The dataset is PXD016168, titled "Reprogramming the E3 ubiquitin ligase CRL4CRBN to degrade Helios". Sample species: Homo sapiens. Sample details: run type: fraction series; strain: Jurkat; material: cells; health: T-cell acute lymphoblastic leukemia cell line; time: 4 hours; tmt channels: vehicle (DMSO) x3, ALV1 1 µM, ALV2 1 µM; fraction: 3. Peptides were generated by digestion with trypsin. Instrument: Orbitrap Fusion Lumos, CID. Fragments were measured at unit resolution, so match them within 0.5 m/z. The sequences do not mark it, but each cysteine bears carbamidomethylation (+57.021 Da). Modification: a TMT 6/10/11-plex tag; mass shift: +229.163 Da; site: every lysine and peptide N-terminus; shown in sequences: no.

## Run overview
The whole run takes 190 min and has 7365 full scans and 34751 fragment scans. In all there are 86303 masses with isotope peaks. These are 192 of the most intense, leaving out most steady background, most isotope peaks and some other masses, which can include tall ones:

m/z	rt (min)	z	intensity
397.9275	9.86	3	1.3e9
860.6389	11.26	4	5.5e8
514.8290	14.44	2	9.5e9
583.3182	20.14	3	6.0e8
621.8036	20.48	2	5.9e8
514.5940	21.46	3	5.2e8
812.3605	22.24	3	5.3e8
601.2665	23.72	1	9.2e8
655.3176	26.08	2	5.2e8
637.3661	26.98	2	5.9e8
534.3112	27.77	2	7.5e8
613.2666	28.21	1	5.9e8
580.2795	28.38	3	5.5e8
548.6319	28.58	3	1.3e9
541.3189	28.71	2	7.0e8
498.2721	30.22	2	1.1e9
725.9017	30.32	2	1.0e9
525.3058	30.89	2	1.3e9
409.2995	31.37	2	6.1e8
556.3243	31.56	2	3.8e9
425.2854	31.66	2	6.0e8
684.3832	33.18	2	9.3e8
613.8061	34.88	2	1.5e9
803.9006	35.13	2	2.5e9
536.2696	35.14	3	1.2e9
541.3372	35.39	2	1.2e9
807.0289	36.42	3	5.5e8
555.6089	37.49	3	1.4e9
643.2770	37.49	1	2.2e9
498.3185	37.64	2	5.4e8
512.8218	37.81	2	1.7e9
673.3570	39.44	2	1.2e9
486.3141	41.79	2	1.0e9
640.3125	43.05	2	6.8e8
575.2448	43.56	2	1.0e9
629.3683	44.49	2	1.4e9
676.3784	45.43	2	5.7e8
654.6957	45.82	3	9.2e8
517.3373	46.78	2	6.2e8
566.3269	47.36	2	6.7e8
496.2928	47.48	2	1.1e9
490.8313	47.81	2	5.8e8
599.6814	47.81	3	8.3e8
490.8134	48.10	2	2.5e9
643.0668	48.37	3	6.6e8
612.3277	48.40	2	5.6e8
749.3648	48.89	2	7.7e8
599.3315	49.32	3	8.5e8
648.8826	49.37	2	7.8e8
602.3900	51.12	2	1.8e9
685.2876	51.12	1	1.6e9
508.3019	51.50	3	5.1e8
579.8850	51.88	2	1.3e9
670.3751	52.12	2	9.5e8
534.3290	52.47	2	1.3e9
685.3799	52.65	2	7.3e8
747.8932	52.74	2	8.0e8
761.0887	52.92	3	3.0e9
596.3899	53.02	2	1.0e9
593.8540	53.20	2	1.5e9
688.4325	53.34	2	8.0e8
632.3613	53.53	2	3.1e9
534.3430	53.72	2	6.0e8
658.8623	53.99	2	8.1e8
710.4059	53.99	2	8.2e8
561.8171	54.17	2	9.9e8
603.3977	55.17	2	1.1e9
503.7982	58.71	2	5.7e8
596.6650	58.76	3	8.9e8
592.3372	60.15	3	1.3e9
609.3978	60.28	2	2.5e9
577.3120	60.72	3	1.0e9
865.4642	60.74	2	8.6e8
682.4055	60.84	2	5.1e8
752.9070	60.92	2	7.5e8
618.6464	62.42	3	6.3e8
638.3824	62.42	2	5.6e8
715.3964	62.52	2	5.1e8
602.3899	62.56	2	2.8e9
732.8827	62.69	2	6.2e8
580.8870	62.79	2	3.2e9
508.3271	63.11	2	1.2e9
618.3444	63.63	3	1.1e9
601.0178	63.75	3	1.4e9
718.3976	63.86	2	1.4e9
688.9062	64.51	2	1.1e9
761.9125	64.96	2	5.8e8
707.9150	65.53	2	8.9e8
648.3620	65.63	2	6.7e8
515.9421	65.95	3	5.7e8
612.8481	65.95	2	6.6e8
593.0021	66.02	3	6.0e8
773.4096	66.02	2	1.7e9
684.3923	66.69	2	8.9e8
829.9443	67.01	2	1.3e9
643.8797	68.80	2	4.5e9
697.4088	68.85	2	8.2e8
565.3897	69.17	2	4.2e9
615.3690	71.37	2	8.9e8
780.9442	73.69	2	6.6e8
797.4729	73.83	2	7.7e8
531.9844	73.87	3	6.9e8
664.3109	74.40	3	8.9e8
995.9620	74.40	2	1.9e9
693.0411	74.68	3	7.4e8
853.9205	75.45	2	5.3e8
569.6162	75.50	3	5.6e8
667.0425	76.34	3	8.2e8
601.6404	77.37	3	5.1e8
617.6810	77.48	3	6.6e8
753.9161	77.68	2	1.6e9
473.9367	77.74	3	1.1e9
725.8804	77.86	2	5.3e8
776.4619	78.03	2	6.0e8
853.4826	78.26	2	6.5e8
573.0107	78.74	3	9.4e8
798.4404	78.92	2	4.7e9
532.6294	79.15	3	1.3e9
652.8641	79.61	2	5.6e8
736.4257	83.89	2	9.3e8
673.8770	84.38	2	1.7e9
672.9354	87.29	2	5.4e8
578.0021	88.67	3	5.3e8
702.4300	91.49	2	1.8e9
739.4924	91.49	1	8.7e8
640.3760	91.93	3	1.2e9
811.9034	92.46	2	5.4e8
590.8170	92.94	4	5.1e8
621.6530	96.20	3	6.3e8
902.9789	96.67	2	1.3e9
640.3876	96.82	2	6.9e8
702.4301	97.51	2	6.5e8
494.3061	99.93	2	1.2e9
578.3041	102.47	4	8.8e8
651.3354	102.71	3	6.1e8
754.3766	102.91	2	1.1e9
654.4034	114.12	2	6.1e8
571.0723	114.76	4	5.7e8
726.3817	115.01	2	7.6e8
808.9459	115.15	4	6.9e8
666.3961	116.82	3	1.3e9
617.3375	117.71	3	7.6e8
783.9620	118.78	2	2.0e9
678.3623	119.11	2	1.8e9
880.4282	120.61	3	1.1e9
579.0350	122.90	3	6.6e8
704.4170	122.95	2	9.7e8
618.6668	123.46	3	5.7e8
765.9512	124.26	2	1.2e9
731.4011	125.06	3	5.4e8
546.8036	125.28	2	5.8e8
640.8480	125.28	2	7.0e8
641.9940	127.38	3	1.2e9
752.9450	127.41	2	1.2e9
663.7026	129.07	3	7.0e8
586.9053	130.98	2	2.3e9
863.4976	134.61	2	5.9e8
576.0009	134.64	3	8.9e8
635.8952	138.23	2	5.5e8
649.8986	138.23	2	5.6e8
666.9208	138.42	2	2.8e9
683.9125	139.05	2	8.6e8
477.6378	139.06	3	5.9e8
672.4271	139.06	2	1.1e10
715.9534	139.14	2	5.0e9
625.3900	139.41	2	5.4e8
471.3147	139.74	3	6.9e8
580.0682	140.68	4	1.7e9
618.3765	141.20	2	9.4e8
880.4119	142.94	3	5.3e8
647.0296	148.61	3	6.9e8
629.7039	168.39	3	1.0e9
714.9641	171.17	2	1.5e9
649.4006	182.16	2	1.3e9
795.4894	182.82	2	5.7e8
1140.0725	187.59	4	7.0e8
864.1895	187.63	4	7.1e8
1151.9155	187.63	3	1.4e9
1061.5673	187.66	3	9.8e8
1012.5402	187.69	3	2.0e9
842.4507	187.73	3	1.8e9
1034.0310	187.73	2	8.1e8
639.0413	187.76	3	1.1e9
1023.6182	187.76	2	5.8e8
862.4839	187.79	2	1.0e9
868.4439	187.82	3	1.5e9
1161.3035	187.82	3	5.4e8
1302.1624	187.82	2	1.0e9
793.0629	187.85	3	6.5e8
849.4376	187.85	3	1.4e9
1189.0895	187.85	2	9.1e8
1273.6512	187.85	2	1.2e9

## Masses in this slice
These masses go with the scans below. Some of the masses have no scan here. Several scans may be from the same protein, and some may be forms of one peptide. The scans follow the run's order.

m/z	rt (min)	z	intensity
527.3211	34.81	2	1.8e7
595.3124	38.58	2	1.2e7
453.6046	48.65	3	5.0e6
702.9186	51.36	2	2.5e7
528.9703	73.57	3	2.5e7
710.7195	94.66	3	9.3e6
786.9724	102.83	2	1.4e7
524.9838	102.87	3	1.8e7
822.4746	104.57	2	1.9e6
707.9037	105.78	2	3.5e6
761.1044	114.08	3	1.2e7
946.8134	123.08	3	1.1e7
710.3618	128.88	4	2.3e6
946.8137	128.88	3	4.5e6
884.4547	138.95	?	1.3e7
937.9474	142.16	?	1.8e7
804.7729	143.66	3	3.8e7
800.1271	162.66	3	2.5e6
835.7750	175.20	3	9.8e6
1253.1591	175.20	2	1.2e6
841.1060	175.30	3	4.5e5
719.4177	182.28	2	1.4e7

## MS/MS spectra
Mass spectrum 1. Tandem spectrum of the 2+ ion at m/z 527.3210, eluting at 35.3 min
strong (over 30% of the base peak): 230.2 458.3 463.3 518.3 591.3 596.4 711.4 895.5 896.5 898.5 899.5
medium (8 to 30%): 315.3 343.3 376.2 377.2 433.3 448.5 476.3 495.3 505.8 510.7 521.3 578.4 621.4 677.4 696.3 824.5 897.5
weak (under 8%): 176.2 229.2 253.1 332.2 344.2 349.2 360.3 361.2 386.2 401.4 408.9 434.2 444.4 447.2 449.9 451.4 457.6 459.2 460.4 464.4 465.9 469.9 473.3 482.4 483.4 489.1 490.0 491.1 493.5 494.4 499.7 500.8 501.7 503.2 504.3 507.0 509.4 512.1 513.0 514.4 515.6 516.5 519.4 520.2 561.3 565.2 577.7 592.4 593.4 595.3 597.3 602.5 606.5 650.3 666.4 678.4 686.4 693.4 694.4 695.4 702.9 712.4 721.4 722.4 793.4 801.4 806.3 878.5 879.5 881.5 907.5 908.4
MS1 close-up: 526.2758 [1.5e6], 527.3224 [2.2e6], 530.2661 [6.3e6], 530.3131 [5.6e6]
Assignment: unknown

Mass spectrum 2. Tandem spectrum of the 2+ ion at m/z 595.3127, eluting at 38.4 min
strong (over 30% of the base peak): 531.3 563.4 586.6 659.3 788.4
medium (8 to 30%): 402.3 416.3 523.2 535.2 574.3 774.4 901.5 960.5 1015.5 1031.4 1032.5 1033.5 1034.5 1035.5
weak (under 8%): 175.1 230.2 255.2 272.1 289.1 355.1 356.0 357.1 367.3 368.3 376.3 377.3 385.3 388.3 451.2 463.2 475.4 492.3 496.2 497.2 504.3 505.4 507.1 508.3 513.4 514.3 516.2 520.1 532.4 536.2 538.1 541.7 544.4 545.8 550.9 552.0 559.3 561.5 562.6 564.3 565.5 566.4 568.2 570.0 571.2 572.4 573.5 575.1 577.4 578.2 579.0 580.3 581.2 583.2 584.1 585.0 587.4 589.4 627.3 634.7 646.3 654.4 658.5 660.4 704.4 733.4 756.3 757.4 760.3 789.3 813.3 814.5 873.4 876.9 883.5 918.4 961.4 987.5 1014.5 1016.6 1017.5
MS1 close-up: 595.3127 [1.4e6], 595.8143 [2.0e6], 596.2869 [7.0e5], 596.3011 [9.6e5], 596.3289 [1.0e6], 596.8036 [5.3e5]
Assignment: WQDELNR 99%
Protein: Histone-lysine N-methyltransferase SUV39H2 (SUV39H2, Q9H5I1)
Annotation: 175.1 y1+; 402.3 y3+; 531.3 y4+; 646.3 y5+; 774.4 y6+; 416.3 b1+; 544.4 b2+; 659.3 b3+; 788.4 b4+; 901.5 b5+; 1015.5 b6+; 272.1 y2-NH3+; 385.3 y3-NH3+; 513.4 y4-H2O+; 757.4 y6-NH3+; 388.3 a1+; 586.6 prec-H2O++; 532.4 y4+ 13C; 660.4 b3+ 13C; 789.3 b4+ 13C; 1016.6 b6+ 13C

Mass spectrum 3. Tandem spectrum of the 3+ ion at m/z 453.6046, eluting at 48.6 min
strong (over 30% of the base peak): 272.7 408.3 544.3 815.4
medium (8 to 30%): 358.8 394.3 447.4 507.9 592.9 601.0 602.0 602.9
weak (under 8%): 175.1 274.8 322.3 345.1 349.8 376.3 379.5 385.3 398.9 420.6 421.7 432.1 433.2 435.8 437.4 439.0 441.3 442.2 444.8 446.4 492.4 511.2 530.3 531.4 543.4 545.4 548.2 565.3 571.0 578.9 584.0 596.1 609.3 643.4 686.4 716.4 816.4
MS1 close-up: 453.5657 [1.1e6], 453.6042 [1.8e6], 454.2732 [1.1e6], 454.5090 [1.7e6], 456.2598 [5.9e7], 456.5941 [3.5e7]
Assignment: HYWVPAK 85%; else other 15%
Protein: Acyl-coenzyme A thioesterase 8 (ACOT8, O14734)
Annotation: 376.3 y1+; 447.4 y2+; 544.3 y3+; 272.7 y3++; 643.4 y4+; 322.3 y4++; 716.4 b3+; 358.8 b3++; 815.4 b4+; 408.3 b4++; 492.4 b6++; 545.4 y3+ 13C; 816.4 b4+ 13C

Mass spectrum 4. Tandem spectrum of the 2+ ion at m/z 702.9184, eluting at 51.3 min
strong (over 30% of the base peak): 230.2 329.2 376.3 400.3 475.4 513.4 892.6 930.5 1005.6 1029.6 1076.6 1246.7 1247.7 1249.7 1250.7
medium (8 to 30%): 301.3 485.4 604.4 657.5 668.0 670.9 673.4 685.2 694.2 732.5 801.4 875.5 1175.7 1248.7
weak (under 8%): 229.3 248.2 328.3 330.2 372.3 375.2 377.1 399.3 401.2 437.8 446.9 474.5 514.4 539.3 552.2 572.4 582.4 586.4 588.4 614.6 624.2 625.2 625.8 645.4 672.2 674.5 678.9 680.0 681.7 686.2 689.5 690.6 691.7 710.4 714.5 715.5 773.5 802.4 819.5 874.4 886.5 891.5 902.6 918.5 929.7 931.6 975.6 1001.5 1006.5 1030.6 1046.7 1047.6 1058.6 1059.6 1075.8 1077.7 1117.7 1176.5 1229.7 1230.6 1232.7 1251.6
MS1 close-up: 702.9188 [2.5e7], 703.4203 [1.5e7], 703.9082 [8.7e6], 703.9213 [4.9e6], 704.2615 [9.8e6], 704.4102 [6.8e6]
Assignment: VAICQEVK 99%
Protein: Zinc finger protein 217 (ZNF217, O75362)
Annotation: 376.3 y1+; 475.4 y2+; 604.4 y3+; 732.5 y4+; 892.6 y5+; 1005.6 y6+; 1076.6 y7+; 329.2 b1+; 400.3 b2+; 513.4 b3+; 673.4 b4+; 801.4 b5+; 930.5 b6+; 1029.6 b7+; 586.4 y3-H2O+; 714.5 y4-H2O+; 715.5 y4-NH3+; 874.4 y5-H2O+; 875.5 y5-NH3+; 301.3 a1+; 372.3 a2+; 485.4 a3+; 645.4 a4+; 773.5 a5+; 902.6 a6+; 1001.5 a7+; 694.2 prec-H2O++; 377.1 y1+ 13C; 401.2 b2+ 13C; 514.4 b3+ 13C; 674.5 b4+ 13C; 802.4 b5+ 13C; 931.6 b6+ 13C; 1006.5 y6+ 13C; 1030.6 b7+ 13C; 1077.7 y7+ 13C

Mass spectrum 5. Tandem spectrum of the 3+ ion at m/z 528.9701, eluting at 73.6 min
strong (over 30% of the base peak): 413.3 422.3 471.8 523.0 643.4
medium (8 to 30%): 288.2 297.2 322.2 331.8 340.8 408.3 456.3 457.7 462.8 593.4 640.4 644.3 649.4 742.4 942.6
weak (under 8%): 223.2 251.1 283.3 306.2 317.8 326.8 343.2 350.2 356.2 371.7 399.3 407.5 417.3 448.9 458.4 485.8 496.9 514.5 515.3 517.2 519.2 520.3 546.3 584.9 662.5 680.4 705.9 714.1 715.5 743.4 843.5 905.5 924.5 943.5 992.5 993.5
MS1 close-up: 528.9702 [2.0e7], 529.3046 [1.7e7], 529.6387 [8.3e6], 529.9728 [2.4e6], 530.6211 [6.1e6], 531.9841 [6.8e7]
Assignment: ILHSYVPEEIR 99%
Protein: 5-cytosine rRNA methyltransferase NSUN4 (NSUN4, Q96CB9)
Annotation: 288.2 y2+; 417.3 y3+; 546.3 y4+; 643.4 y5+; 322.2 y5++; 742.4 y6+; 371.7 y6++; 905.5 y7+; 992.5 y8+; 456.3 b2+; 593.4 b3+; 297.2 b3++; 680.4 b4+; 340.8 b4++; 843.5 b5+; 422.3 b5++; 942.6 b6+; 471.8 b6++; 584.9 b8++; 649.4 b9++; 399.3 y3-H2O+; 413.3 b5-H2O++; 462.8 b6-H2O++; 640.4 b9-H2O++; 523.0 prec-H2O+++; 644.3 y5+ 13C; 743.4 y6+ 13C; 943.5 b6+ 13C; 993.5 y8+ 13C

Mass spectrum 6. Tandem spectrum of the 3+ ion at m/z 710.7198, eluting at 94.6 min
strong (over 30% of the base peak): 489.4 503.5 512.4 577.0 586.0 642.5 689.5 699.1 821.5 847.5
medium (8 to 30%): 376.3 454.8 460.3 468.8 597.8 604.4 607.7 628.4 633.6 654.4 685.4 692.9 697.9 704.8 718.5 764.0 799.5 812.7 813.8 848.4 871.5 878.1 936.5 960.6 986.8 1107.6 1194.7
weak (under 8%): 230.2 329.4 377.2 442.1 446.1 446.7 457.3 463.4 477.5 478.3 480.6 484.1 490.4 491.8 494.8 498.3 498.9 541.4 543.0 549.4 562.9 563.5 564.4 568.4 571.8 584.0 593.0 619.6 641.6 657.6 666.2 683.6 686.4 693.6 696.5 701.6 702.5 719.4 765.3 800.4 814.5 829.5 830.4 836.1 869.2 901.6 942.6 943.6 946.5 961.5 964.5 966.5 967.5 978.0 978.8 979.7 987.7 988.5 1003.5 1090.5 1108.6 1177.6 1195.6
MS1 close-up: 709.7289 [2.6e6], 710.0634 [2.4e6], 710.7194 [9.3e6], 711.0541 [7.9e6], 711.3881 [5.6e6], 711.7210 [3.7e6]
Assignment: VMPQNHSFLENDLK 99%
Protein: ATPase PAAT (PAAT, Q9H8K7)
Annotation: 376.3 y1+; 489.4 y2+; 604.4 y3+; 718.5 y4+; 847.5 y5+; 960.6 y6+; 1107.6 y7+; 1194.7 y8+; 597.8 y8++; 836.1 y12++; 901.6 y13++; 329.4 b1+; 460.3 b2+; 685.4 b4+; 799.5 b5+; 936.5 b6+; 468.8 b6++; 512.4 b7++; 586.0 b8++; 642.5 b9++; 764.0 b11++; 821.5 b12++; 878.1 b13++; 829.5 y5-H2O+; 942.6 y6-H2O+; 943.6 y6-NH3+; 503.5 b7-H2O++; 577.0 b8-H2O++; 633.6 b9-H2O++; 697.9 b10-H2O++; 704.8 prec-H2O+++; 377.2 y1+ 13C; 490.4 y2+ 13C; 686.4 b4+ 13C; 719.4 y4+ 13C; 800.4 b5+ 13C; 848.4 y5+ 13C; 961.5 y6+ 13C; 1108.6 y7+ 13C; 1195.6 y8+ 13C

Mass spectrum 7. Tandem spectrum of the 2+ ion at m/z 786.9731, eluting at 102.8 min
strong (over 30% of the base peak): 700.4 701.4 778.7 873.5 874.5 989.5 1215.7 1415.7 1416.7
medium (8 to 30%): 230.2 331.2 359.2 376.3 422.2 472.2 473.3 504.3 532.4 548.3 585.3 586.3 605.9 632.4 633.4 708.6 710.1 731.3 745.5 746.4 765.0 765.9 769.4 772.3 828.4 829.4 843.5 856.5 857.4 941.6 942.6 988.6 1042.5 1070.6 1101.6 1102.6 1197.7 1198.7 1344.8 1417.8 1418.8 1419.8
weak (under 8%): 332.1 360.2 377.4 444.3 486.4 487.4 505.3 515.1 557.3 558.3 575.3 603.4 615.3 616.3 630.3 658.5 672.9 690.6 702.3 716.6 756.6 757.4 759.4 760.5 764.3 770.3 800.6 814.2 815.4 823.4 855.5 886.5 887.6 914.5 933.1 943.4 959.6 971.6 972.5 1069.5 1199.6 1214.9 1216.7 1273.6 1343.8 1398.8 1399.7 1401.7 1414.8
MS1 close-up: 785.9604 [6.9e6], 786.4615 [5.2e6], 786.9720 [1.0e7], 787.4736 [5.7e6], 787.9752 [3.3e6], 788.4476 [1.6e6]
Assignment: ELLDQLQQK 99%
Protein: Dimethyladenosine transferase 2, mitochondrial (TFB2M, Q9H5Q4)
Annotation: 376.3 y1+; 504.3 y2+; 632.4 y3+; 745.5 y4+; 873.5 y5+; 988.6 y6+; 1101.6 y7+; 1214.9 y8+; 359.2 b1+; 472.2 b2+; 585.3 b3+; 700.4 b4+; 828.4 b5+; 941.6 b6+; 1069.5 b7+; 1197.7 b8+; 486.4 y2-H2O+; 487.4 y2-NH3+; 615.3 y3-NH3+; 855.5 y5-H2O+; 856.5 y5-NH3+; 971.6 y6-NH3+; 331.2 a1+; 444.3 a2+; 557.3 a3+; 800.6 a5+; 360.2 b1+ 13C; 473.3 b2+ 13C; 505.3 y2+ 13C; 972.5 y6-NH3+ 13C

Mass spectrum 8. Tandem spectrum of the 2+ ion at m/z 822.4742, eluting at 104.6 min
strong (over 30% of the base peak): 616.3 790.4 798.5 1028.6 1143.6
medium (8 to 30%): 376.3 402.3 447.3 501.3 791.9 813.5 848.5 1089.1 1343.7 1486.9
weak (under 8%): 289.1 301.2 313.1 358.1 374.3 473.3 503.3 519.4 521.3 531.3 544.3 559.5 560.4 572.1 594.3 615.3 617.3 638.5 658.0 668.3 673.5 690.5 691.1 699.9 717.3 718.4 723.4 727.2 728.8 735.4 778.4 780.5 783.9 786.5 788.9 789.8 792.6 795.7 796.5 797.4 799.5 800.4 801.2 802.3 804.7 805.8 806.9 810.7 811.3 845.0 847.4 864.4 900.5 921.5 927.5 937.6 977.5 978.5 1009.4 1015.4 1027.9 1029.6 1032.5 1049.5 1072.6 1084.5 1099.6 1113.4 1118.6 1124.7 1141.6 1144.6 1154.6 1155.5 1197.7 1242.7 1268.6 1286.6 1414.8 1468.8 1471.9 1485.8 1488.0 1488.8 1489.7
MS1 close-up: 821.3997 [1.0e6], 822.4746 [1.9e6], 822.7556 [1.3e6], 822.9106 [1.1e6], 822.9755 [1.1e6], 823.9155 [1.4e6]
Assignment: ATVN[Deamidated]TFGYIAK 99%
Protein: Splicing factor 3B subunit 1 (SF3B1, O75533)
Annotation: 376.3 y1+; 447.3 y2+; 560.4 y3+; 780.5 y5+; 927.5 y6+; 1028.6 y7+; 1143.6 y8+; 1242.7 y9+; 1343.7 y10+; 301.2 b1+; 402.3 b2+; 501.3 b3+; 616.3 b4+; 717.3 b5+; 864.4 b6+; 921.5 b7+; 1084.5 b8+; 1197.7 b9+; 1268.6 b10+; 847.4 b6-NH3+; 374.3 a2+; 473.3 a3+; 813.5 prec-H2O++; 617.3 b4+ 13C; 718.4 b5+ 13C; 1029.6 y7+ 13C; 1144.6 y8+ 13C

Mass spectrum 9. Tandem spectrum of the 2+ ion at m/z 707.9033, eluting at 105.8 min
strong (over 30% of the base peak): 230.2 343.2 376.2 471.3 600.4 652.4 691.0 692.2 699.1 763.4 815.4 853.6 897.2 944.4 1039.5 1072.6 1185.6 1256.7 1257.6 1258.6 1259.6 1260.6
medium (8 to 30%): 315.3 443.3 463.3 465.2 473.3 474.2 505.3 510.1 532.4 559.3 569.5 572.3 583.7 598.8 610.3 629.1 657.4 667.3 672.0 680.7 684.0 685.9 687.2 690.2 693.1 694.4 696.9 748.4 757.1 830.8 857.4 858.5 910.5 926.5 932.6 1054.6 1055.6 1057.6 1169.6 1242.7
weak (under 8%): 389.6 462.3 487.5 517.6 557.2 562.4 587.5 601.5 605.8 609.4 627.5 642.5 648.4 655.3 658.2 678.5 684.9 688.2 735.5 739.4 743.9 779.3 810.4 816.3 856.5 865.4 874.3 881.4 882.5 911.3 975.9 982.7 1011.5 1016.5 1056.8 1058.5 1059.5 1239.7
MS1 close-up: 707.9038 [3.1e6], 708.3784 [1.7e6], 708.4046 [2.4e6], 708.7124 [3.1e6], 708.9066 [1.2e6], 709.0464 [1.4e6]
Assignment: LQEYFEK 99%
Protein: Protein PTHB1 (BBS9, Q3SYG4)
Annotation: 376.2 y1+; 505.3 y2+; 652.4 y3+; 815.4 y4+; 944.4 y5+; 1072.6 y6+; 343.2 b1+; 471.3 b2+; 600.4 b3+; 763.4 b4+; 910.5 b5+; 1039.5 b6+; 926.5 y5-H2O+; 315.3 a1+; 443.3 a2+; 572.3 a3+; 735.5 a4+; 699.1 prec-H2O++; 601.5 b3+ 13C; 816.3 y4+ 13C; 911.3 b5+ 13C

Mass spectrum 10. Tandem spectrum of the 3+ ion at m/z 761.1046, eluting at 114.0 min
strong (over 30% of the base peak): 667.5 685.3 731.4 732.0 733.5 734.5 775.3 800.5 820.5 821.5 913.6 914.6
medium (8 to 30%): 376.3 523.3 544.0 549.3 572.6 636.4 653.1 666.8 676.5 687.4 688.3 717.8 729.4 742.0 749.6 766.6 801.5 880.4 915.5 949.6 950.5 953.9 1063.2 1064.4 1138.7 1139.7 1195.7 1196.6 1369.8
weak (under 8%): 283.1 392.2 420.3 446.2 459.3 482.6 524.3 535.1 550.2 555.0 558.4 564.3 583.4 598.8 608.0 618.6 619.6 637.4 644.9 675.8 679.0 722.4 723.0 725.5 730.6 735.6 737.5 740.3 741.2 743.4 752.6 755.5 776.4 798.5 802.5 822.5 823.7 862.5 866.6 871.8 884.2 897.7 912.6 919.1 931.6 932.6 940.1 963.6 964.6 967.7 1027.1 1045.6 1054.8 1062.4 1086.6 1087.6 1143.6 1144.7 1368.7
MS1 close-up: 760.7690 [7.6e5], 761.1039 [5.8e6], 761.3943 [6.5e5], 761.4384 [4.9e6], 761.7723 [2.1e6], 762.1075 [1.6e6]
Assignment: TQVEILPQGHESPIFK 99%
Protein: Macrophage-capping protein (CAPG, P40121)
Annotation: 376.3 y1+; 523.3 y2+; 636.4 y3+; 733.5 y4+; 820.5 y5+; 949.6 y6+; 1086.6 y7+; 544.0 y7++; 1143.6 y8+; 572.6 y8++; 1368.7 y10+; 685.3 y10++; 862.5 y13++; 459.3 b2+; 558.4 b3+; 687.4 b4+; 800.5 b5+; 913.6 b6+; 1138.7 b8+; 1195.7 b9+; 666.8 b10++; 731.4 b11++; 775.3 b12++; 880.4 b14++; 953.9 b15++; 931.6 y6-H2O+; 524.3 y2+ 13C; 637.4 y3+ 13C; 688.3 b4+ 13C; 734.5 y4+ 13C; 801.5 b5+ 13C; 914.6 b6+ 13C; 1196.6 b9+ 13C

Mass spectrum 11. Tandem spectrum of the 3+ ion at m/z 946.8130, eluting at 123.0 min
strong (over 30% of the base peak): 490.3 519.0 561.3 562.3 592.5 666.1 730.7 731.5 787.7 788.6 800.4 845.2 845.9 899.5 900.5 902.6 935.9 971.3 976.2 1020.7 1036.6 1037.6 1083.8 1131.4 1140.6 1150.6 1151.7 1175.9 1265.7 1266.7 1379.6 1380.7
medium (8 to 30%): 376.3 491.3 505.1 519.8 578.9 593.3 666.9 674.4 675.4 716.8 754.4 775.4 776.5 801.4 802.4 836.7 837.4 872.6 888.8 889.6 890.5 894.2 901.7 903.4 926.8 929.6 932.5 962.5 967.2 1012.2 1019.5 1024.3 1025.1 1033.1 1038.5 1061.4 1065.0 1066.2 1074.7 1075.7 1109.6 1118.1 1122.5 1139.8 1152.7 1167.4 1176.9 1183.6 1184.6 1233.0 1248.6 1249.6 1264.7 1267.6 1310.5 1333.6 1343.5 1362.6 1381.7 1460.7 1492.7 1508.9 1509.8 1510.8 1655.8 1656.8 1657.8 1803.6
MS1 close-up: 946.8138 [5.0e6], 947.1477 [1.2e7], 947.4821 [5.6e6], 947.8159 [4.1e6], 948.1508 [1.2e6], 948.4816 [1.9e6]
Assignment: NVNN[Deamidated]EVHFFENNNFNTIANK 25%; else NVN[Deamidated]NEVHFFENNNFNTIANK 25%; else N[Deamidated]VNNEVHFFENNNFNTIANK 20%; else NVNNEVHFFENNNFN[Deamidated]TIANK 10%; else other 20%
Protein: Eukaryotic translation initiation factor 2A (EIF2A, Q9BY44), if the peptide is right
Annotation (best match): 376.3 y1+; 490.3 y2+; 561.3 y3+; 674.4 y4+; 775.4 y5+; 889.6 y6+; 1036.6 y7+; 1150.6 y8+; 1264.7 y9+; 754.4 y11++; 1037.6 b7+; 1184.6 b8+; 1460.7 b10+; 730.7 b10++; 787.7 b11++; 845.2 b12++; 1139.8 b17++; 1019.5 y15++ or b7-H2O+; 491.3 y2+ 13C; 562.3 y3+ 13C; 675.4 y4+ 13C; 1038.5 b7+ 13C

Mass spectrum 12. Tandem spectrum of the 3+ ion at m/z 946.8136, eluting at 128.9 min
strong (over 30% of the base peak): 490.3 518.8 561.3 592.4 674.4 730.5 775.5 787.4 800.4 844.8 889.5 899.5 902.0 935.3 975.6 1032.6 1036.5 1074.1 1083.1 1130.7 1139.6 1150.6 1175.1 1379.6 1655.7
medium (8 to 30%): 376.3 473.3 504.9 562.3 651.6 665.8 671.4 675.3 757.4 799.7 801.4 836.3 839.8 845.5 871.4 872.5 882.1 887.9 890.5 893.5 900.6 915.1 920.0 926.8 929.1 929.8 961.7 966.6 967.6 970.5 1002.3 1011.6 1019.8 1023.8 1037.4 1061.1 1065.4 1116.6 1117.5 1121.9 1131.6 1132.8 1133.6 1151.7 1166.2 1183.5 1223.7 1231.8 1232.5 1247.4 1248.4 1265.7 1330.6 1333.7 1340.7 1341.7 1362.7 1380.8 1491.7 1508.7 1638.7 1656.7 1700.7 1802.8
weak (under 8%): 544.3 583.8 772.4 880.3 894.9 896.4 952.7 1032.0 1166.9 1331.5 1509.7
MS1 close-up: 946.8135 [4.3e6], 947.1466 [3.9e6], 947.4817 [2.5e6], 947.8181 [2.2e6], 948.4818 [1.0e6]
Assignment: NVNNEVHFFENN[Deamidated]NFNTIANK 85%; else NVNNEVHFFENNN[Deamidated]FNTIANK 10%
Protein: Eukaryotic translation initiation factor 2A (EIF2A, Q9BY44)
Annotation (best match): 376.3 y1+; 490.3 y2+; 561.3 y3+; 674.4 y4+; 775.5 y5+; 889.5 y6+; 1036.5 y7+; 1150.6 y8+; 1265.7 y9+; 1379.6 y10+; 1508.7 y11+; 1655.7 y12+; 970.5 y14++; 799.7 y18+++; 671.4 b4+; 800.4 b5+; 899.5 b6+; 1183.5 b8+; 592.4 b8++; 1330.6 b9+; 665.8 b9++; 730.5 b10++; 787.4 b11++; 844.8 b12++; 975.6 b14++; 1032.6 b15++; 1083.1 b16++; 1139.6 b17++; 1175.1 b18++; 473.3 y2-NH3+; 544.3 y3-NH3+; 757.4 y5-H2O+; 1362.7 y10-NH3+; 1491.7 y11-NH3+; 1638.7 y12-NH3+; 966.6 b14-H2O++; 1074.1 b16-H2O++; 1130.7 b17-H2O++; 1166.2 b18-H2O++; 772.4 a5+; 518.8 b7++ or y7++; 871.4 y6-H2O+ or a6+; 902.0 y13++ or b13++; 1802.8 y13+ or b13+; 562.3 y3+ 13C; 675.3 y4+ 13C; 801.4 b5+ 13C; 890.5 y6+ 13C; 900.6 b6+ 13C; 1037.4 y7+ 13C; 1151.7 y8+ 13C; 1331.5 b9+ 13C; 1380.8 y10+ 13C; 1509.7 y11+ 13C; 1656.7 y12+ 13C

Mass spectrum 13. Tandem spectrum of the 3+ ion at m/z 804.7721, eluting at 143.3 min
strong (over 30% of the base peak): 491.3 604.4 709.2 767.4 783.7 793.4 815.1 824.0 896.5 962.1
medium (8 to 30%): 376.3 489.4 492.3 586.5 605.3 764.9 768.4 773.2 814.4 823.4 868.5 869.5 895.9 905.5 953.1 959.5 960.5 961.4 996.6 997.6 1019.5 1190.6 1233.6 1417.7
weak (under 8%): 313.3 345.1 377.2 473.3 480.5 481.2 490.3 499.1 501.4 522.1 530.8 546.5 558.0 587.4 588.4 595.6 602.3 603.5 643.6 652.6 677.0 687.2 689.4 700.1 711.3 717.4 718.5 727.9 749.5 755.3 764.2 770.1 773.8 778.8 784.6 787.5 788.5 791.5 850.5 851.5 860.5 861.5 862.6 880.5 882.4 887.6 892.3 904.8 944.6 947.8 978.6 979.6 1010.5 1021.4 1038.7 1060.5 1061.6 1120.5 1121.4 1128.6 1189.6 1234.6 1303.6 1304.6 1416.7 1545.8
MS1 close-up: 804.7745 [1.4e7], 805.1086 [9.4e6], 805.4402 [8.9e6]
Assignment: TGLTSGNVTENLQTYIDK 99%
Protein: ATPase PAAT (PAAT, Q9H8K7)
Annotation: 376.3 y1+; 491.3 y2+; 604.4 y3+; 767.4 y4+; 868.5 y5+; 996.6 y6+; 677.0 y9++; 862.6 y13++; 501.4 b3+; 602.3 b4+; 689.4 b5+; 860.5 b7+; 959.5 b8+; 1060.5 b9+; 530.8 b9++; 1189.6 b10+; 1303.6 b11+; 1416.7 b12+; 709.2 b12++; 773.2 b13++; 823.4 b14++; 961.4 b16++; 749.5 y4-H2O+; 850.5 y5-H2O+; 978.6 y6-H2O+; 586.5 b10-H2O++; 814.4 b14-H2O++; 895.9 b15-H2O++; 377.2 y1+ 13C; 492.3 y2+ 13C; 605.3 y3+ 13C; 768.4 y4+ 13C; 861.5 b7+ 13C; 869.5 y5+ 13C; 960.5 b8+ 13C

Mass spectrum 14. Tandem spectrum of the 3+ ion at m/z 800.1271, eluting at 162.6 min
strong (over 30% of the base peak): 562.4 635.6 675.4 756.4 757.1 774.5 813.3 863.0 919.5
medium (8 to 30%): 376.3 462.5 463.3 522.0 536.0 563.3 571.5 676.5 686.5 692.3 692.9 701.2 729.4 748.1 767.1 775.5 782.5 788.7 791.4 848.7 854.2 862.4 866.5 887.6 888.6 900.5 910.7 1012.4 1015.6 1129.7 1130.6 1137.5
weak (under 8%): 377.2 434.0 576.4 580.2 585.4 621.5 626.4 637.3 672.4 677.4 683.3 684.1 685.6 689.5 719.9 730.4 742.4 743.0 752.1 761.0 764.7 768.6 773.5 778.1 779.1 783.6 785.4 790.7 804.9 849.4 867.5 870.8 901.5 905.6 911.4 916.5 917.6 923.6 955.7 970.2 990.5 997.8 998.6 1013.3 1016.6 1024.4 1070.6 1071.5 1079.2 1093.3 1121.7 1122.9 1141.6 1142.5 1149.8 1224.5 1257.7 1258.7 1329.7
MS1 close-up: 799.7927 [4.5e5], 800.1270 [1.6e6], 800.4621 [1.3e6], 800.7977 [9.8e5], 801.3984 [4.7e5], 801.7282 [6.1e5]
Assignment: ELISGHGFAQNQLVIWK 99%
Protein: Cell division cycle protein 20 homolog (CDC20, Q12834)
Annotation: 376.3 y1+; 562.4 y2+; 675.4 y3+; 774.5 y4+; 887.6 y5+; 1015.6 y6+; 1129.7 y7+; 1257.7 y8+; 767.1 y11++; 585.4 b3+; 672.4 b4+; 729.4 b5+; 866.5 b6+; 923.6 b7+; 462.5 b7++; 1070.6 b8+; 536.0 b8++; 1141.6 b9+; 571.5 b9++; 635.6 b10++; 692.3 b11++; 756.4 b12++; 813.3 b13++; 862.4 b14++; 919.5 b15++; 377.2 y1+ 13C; 563.3 y2+ 13C; 676.5 y3+ 13C; 730.4 b5+ 13C; 775.5 y4+ 13C; 867.5 b6+ 13C; 1016.6 y6+ 13C; 1071.5 b8+ 13C

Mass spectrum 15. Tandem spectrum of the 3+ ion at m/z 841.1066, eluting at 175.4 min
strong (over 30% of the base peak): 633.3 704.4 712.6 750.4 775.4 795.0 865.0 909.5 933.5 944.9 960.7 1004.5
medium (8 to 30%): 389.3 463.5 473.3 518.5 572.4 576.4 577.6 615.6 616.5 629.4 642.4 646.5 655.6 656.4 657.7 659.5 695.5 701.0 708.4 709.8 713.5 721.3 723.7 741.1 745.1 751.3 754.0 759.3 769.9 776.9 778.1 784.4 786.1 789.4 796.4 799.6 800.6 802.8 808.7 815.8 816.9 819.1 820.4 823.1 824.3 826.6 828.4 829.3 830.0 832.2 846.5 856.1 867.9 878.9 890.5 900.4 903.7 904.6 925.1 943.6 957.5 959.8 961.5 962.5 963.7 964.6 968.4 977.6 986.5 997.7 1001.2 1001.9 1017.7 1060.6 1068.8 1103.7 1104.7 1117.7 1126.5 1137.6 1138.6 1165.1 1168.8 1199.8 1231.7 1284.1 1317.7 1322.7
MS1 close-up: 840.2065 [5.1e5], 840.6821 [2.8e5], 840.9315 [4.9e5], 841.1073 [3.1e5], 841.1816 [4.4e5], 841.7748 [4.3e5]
Assignment: VLSLTM[Oxidation]SPDGATVASAAADETLR 99%
Protein: Cell division cycle protein 20 homolog (CDC20, Q12834)
Annotation: 389.3 y3+; 633.3 y5+; 704.4 y6+; 775.4 y7+; 846.5 y8+; 933.5 y9+; 1004.5 y10+; 642.4 b4+; 890.5 b6+; 977.6 b7+; 1317.7 b11+; 659.5 b11++; 795.0 b14++; 909.5 b17++; 944.9 b18++; 1117.7 b21++; 828.4 y8-H2O+; 750.4 b13-H2O++; 865.0 b16-H2O++

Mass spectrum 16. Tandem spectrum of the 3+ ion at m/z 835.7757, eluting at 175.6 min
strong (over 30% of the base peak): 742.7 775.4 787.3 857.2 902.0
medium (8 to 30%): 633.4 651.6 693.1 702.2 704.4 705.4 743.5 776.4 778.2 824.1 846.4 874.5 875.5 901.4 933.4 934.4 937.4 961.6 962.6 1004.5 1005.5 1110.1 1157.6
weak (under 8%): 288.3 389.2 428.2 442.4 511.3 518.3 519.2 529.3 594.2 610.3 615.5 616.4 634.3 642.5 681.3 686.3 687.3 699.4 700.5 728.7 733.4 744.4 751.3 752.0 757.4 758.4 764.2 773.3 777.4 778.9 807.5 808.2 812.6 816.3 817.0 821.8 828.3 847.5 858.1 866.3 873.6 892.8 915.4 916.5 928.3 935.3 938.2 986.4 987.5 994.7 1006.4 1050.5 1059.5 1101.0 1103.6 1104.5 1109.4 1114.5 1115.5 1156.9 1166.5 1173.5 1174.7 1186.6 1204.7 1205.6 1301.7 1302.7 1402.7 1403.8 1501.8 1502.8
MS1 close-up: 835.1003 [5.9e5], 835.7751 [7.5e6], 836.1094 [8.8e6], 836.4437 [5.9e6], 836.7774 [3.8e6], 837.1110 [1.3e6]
Relative to scan 15, the neutral mass is about 15.99 Da lighter. Recurring here: that scan's b4+, y3+, y5+, y6+, y7+, y8+, y9+ and y10+. Shifted by that mass, divided by the ion's charge: scan 15's b6+ to 874.5, b7+ to 961.6, b11+ to 1301.7, b11++ to 651.6, b14++ to 787.3.
Assignment: VLSLTMSPDGATVASAAADETLR 99%
Protein: Cell division cycle protein 20 homolog (CDC20, Q12834)
Annotation: 288.3 y2+; 389.2 y3+; 518.3 y4+; 633.4 y5+; 704.4 y6+; 775.4 y7+; 846.4 y8+; 933.4 y9+; 1004.5 y10+; 1103.6 y11+; 529.3 b3+; 642.5 b4+; 874.5 b6+; 961.6 b7+; 1301.7 b11+; 651.6 b11++; 1402.7 b12+; 702.2 b12++; 1501.8 b13+; 787.3 b14++; 901.4 b17++; 937.4 b18++; 994.7 b19++; 686.3 y6-H2O+; 757.4 y7-H2O+; 915.4 y9-H2O+; 986.4 y10-H2O+; 807.5 y17-H2O++; 511.3 b3-H2O+; 693.1 b12-H2O++; 742.7 b13-H2O++; 778.2 b14-H2O++; 857.2 b16-H2O++; 519.2 y4+ 13C; 634.3 y5+ 13C; 705.4 y6+ 13C; 758.4 y7-H2O+ 13C; 776.4 y7+ 13C; 847.5 y8+ 13C; 875.5 b6+ 13C; 916.5 y9-H2O+ 13C; 934.4 y9+ 13C; 1005.5 y10+ 13C; 1104.5 y11+ 13C; 1302.7 b11+ 13C; 1403.8 b12+ 13C

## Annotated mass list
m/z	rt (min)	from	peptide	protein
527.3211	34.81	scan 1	unassigned	-
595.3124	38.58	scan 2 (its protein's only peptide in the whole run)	WQDELNR	SUV39H2 (rests on one peptide)
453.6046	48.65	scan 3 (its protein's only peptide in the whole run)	HYWVPAK	ACOT8 (rests on one peptide)
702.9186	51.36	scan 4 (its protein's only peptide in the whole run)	VAICQEVK	ZNF217 (rests on one peptide)
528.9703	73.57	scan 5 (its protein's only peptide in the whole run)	ILHSYVPEEIR	NSUN4 (rests on one peptide)
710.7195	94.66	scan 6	VMPQNHSFLENDLK	PAAT
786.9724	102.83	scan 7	ELLDQLQQK	TFB2M
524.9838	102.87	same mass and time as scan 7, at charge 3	ELLDQLQQK	TFB2M
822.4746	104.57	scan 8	ATVN[Deamidated]TFGYIAK	SF3B1
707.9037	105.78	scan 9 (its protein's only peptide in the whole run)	LQEYFEK	BBS9 (rests on one peptide)
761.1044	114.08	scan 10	TQVEILPQGHESPIFK	CAPG
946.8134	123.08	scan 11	NVNN[Deamidated]EVHFFENNNFNTIANK (only a guess)	EIF2A, if the peptide is right
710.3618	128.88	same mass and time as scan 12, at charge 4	NVNNEVHFFENN[Deamidated]NFNTIANK (site uncertain)	EIF2A
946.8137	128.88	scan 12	NVNNEVHFFENN[Deamidated]NFNTIANK (site uncertain)	EIF2A
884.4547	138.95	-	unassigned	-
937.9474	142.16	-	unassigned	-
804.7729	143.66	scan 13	TGLTSGNVTENLQTYIDK	PAAT
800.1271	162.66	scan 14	ELISGHGFAQNQLVIWK	CDC20
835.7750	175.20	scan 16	VLSLTMSPDGATVASAAADETLR	CDC20
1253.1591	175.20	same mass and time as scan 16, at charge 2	VLSLTMSPDGATVASAAADETLR	CDC20
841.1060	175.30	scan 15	VLSLTM[Oxidation]SPDGATVASAAADETLR	CDC20
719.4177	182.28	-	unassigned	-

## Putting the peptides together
- Scans 6 and 13: 2 peptides of ATPase PAAT (PAAT, Q9H8K7). These scans cover residues 261-278 and 296-309 of its 445 residues.
- Scans 14, 15 and 16: 2 peptides of Cell division cycle protein 20 homolog (CDC20, Q12834). These scans cover residues 413-429 and 446-468 of its 499 residues.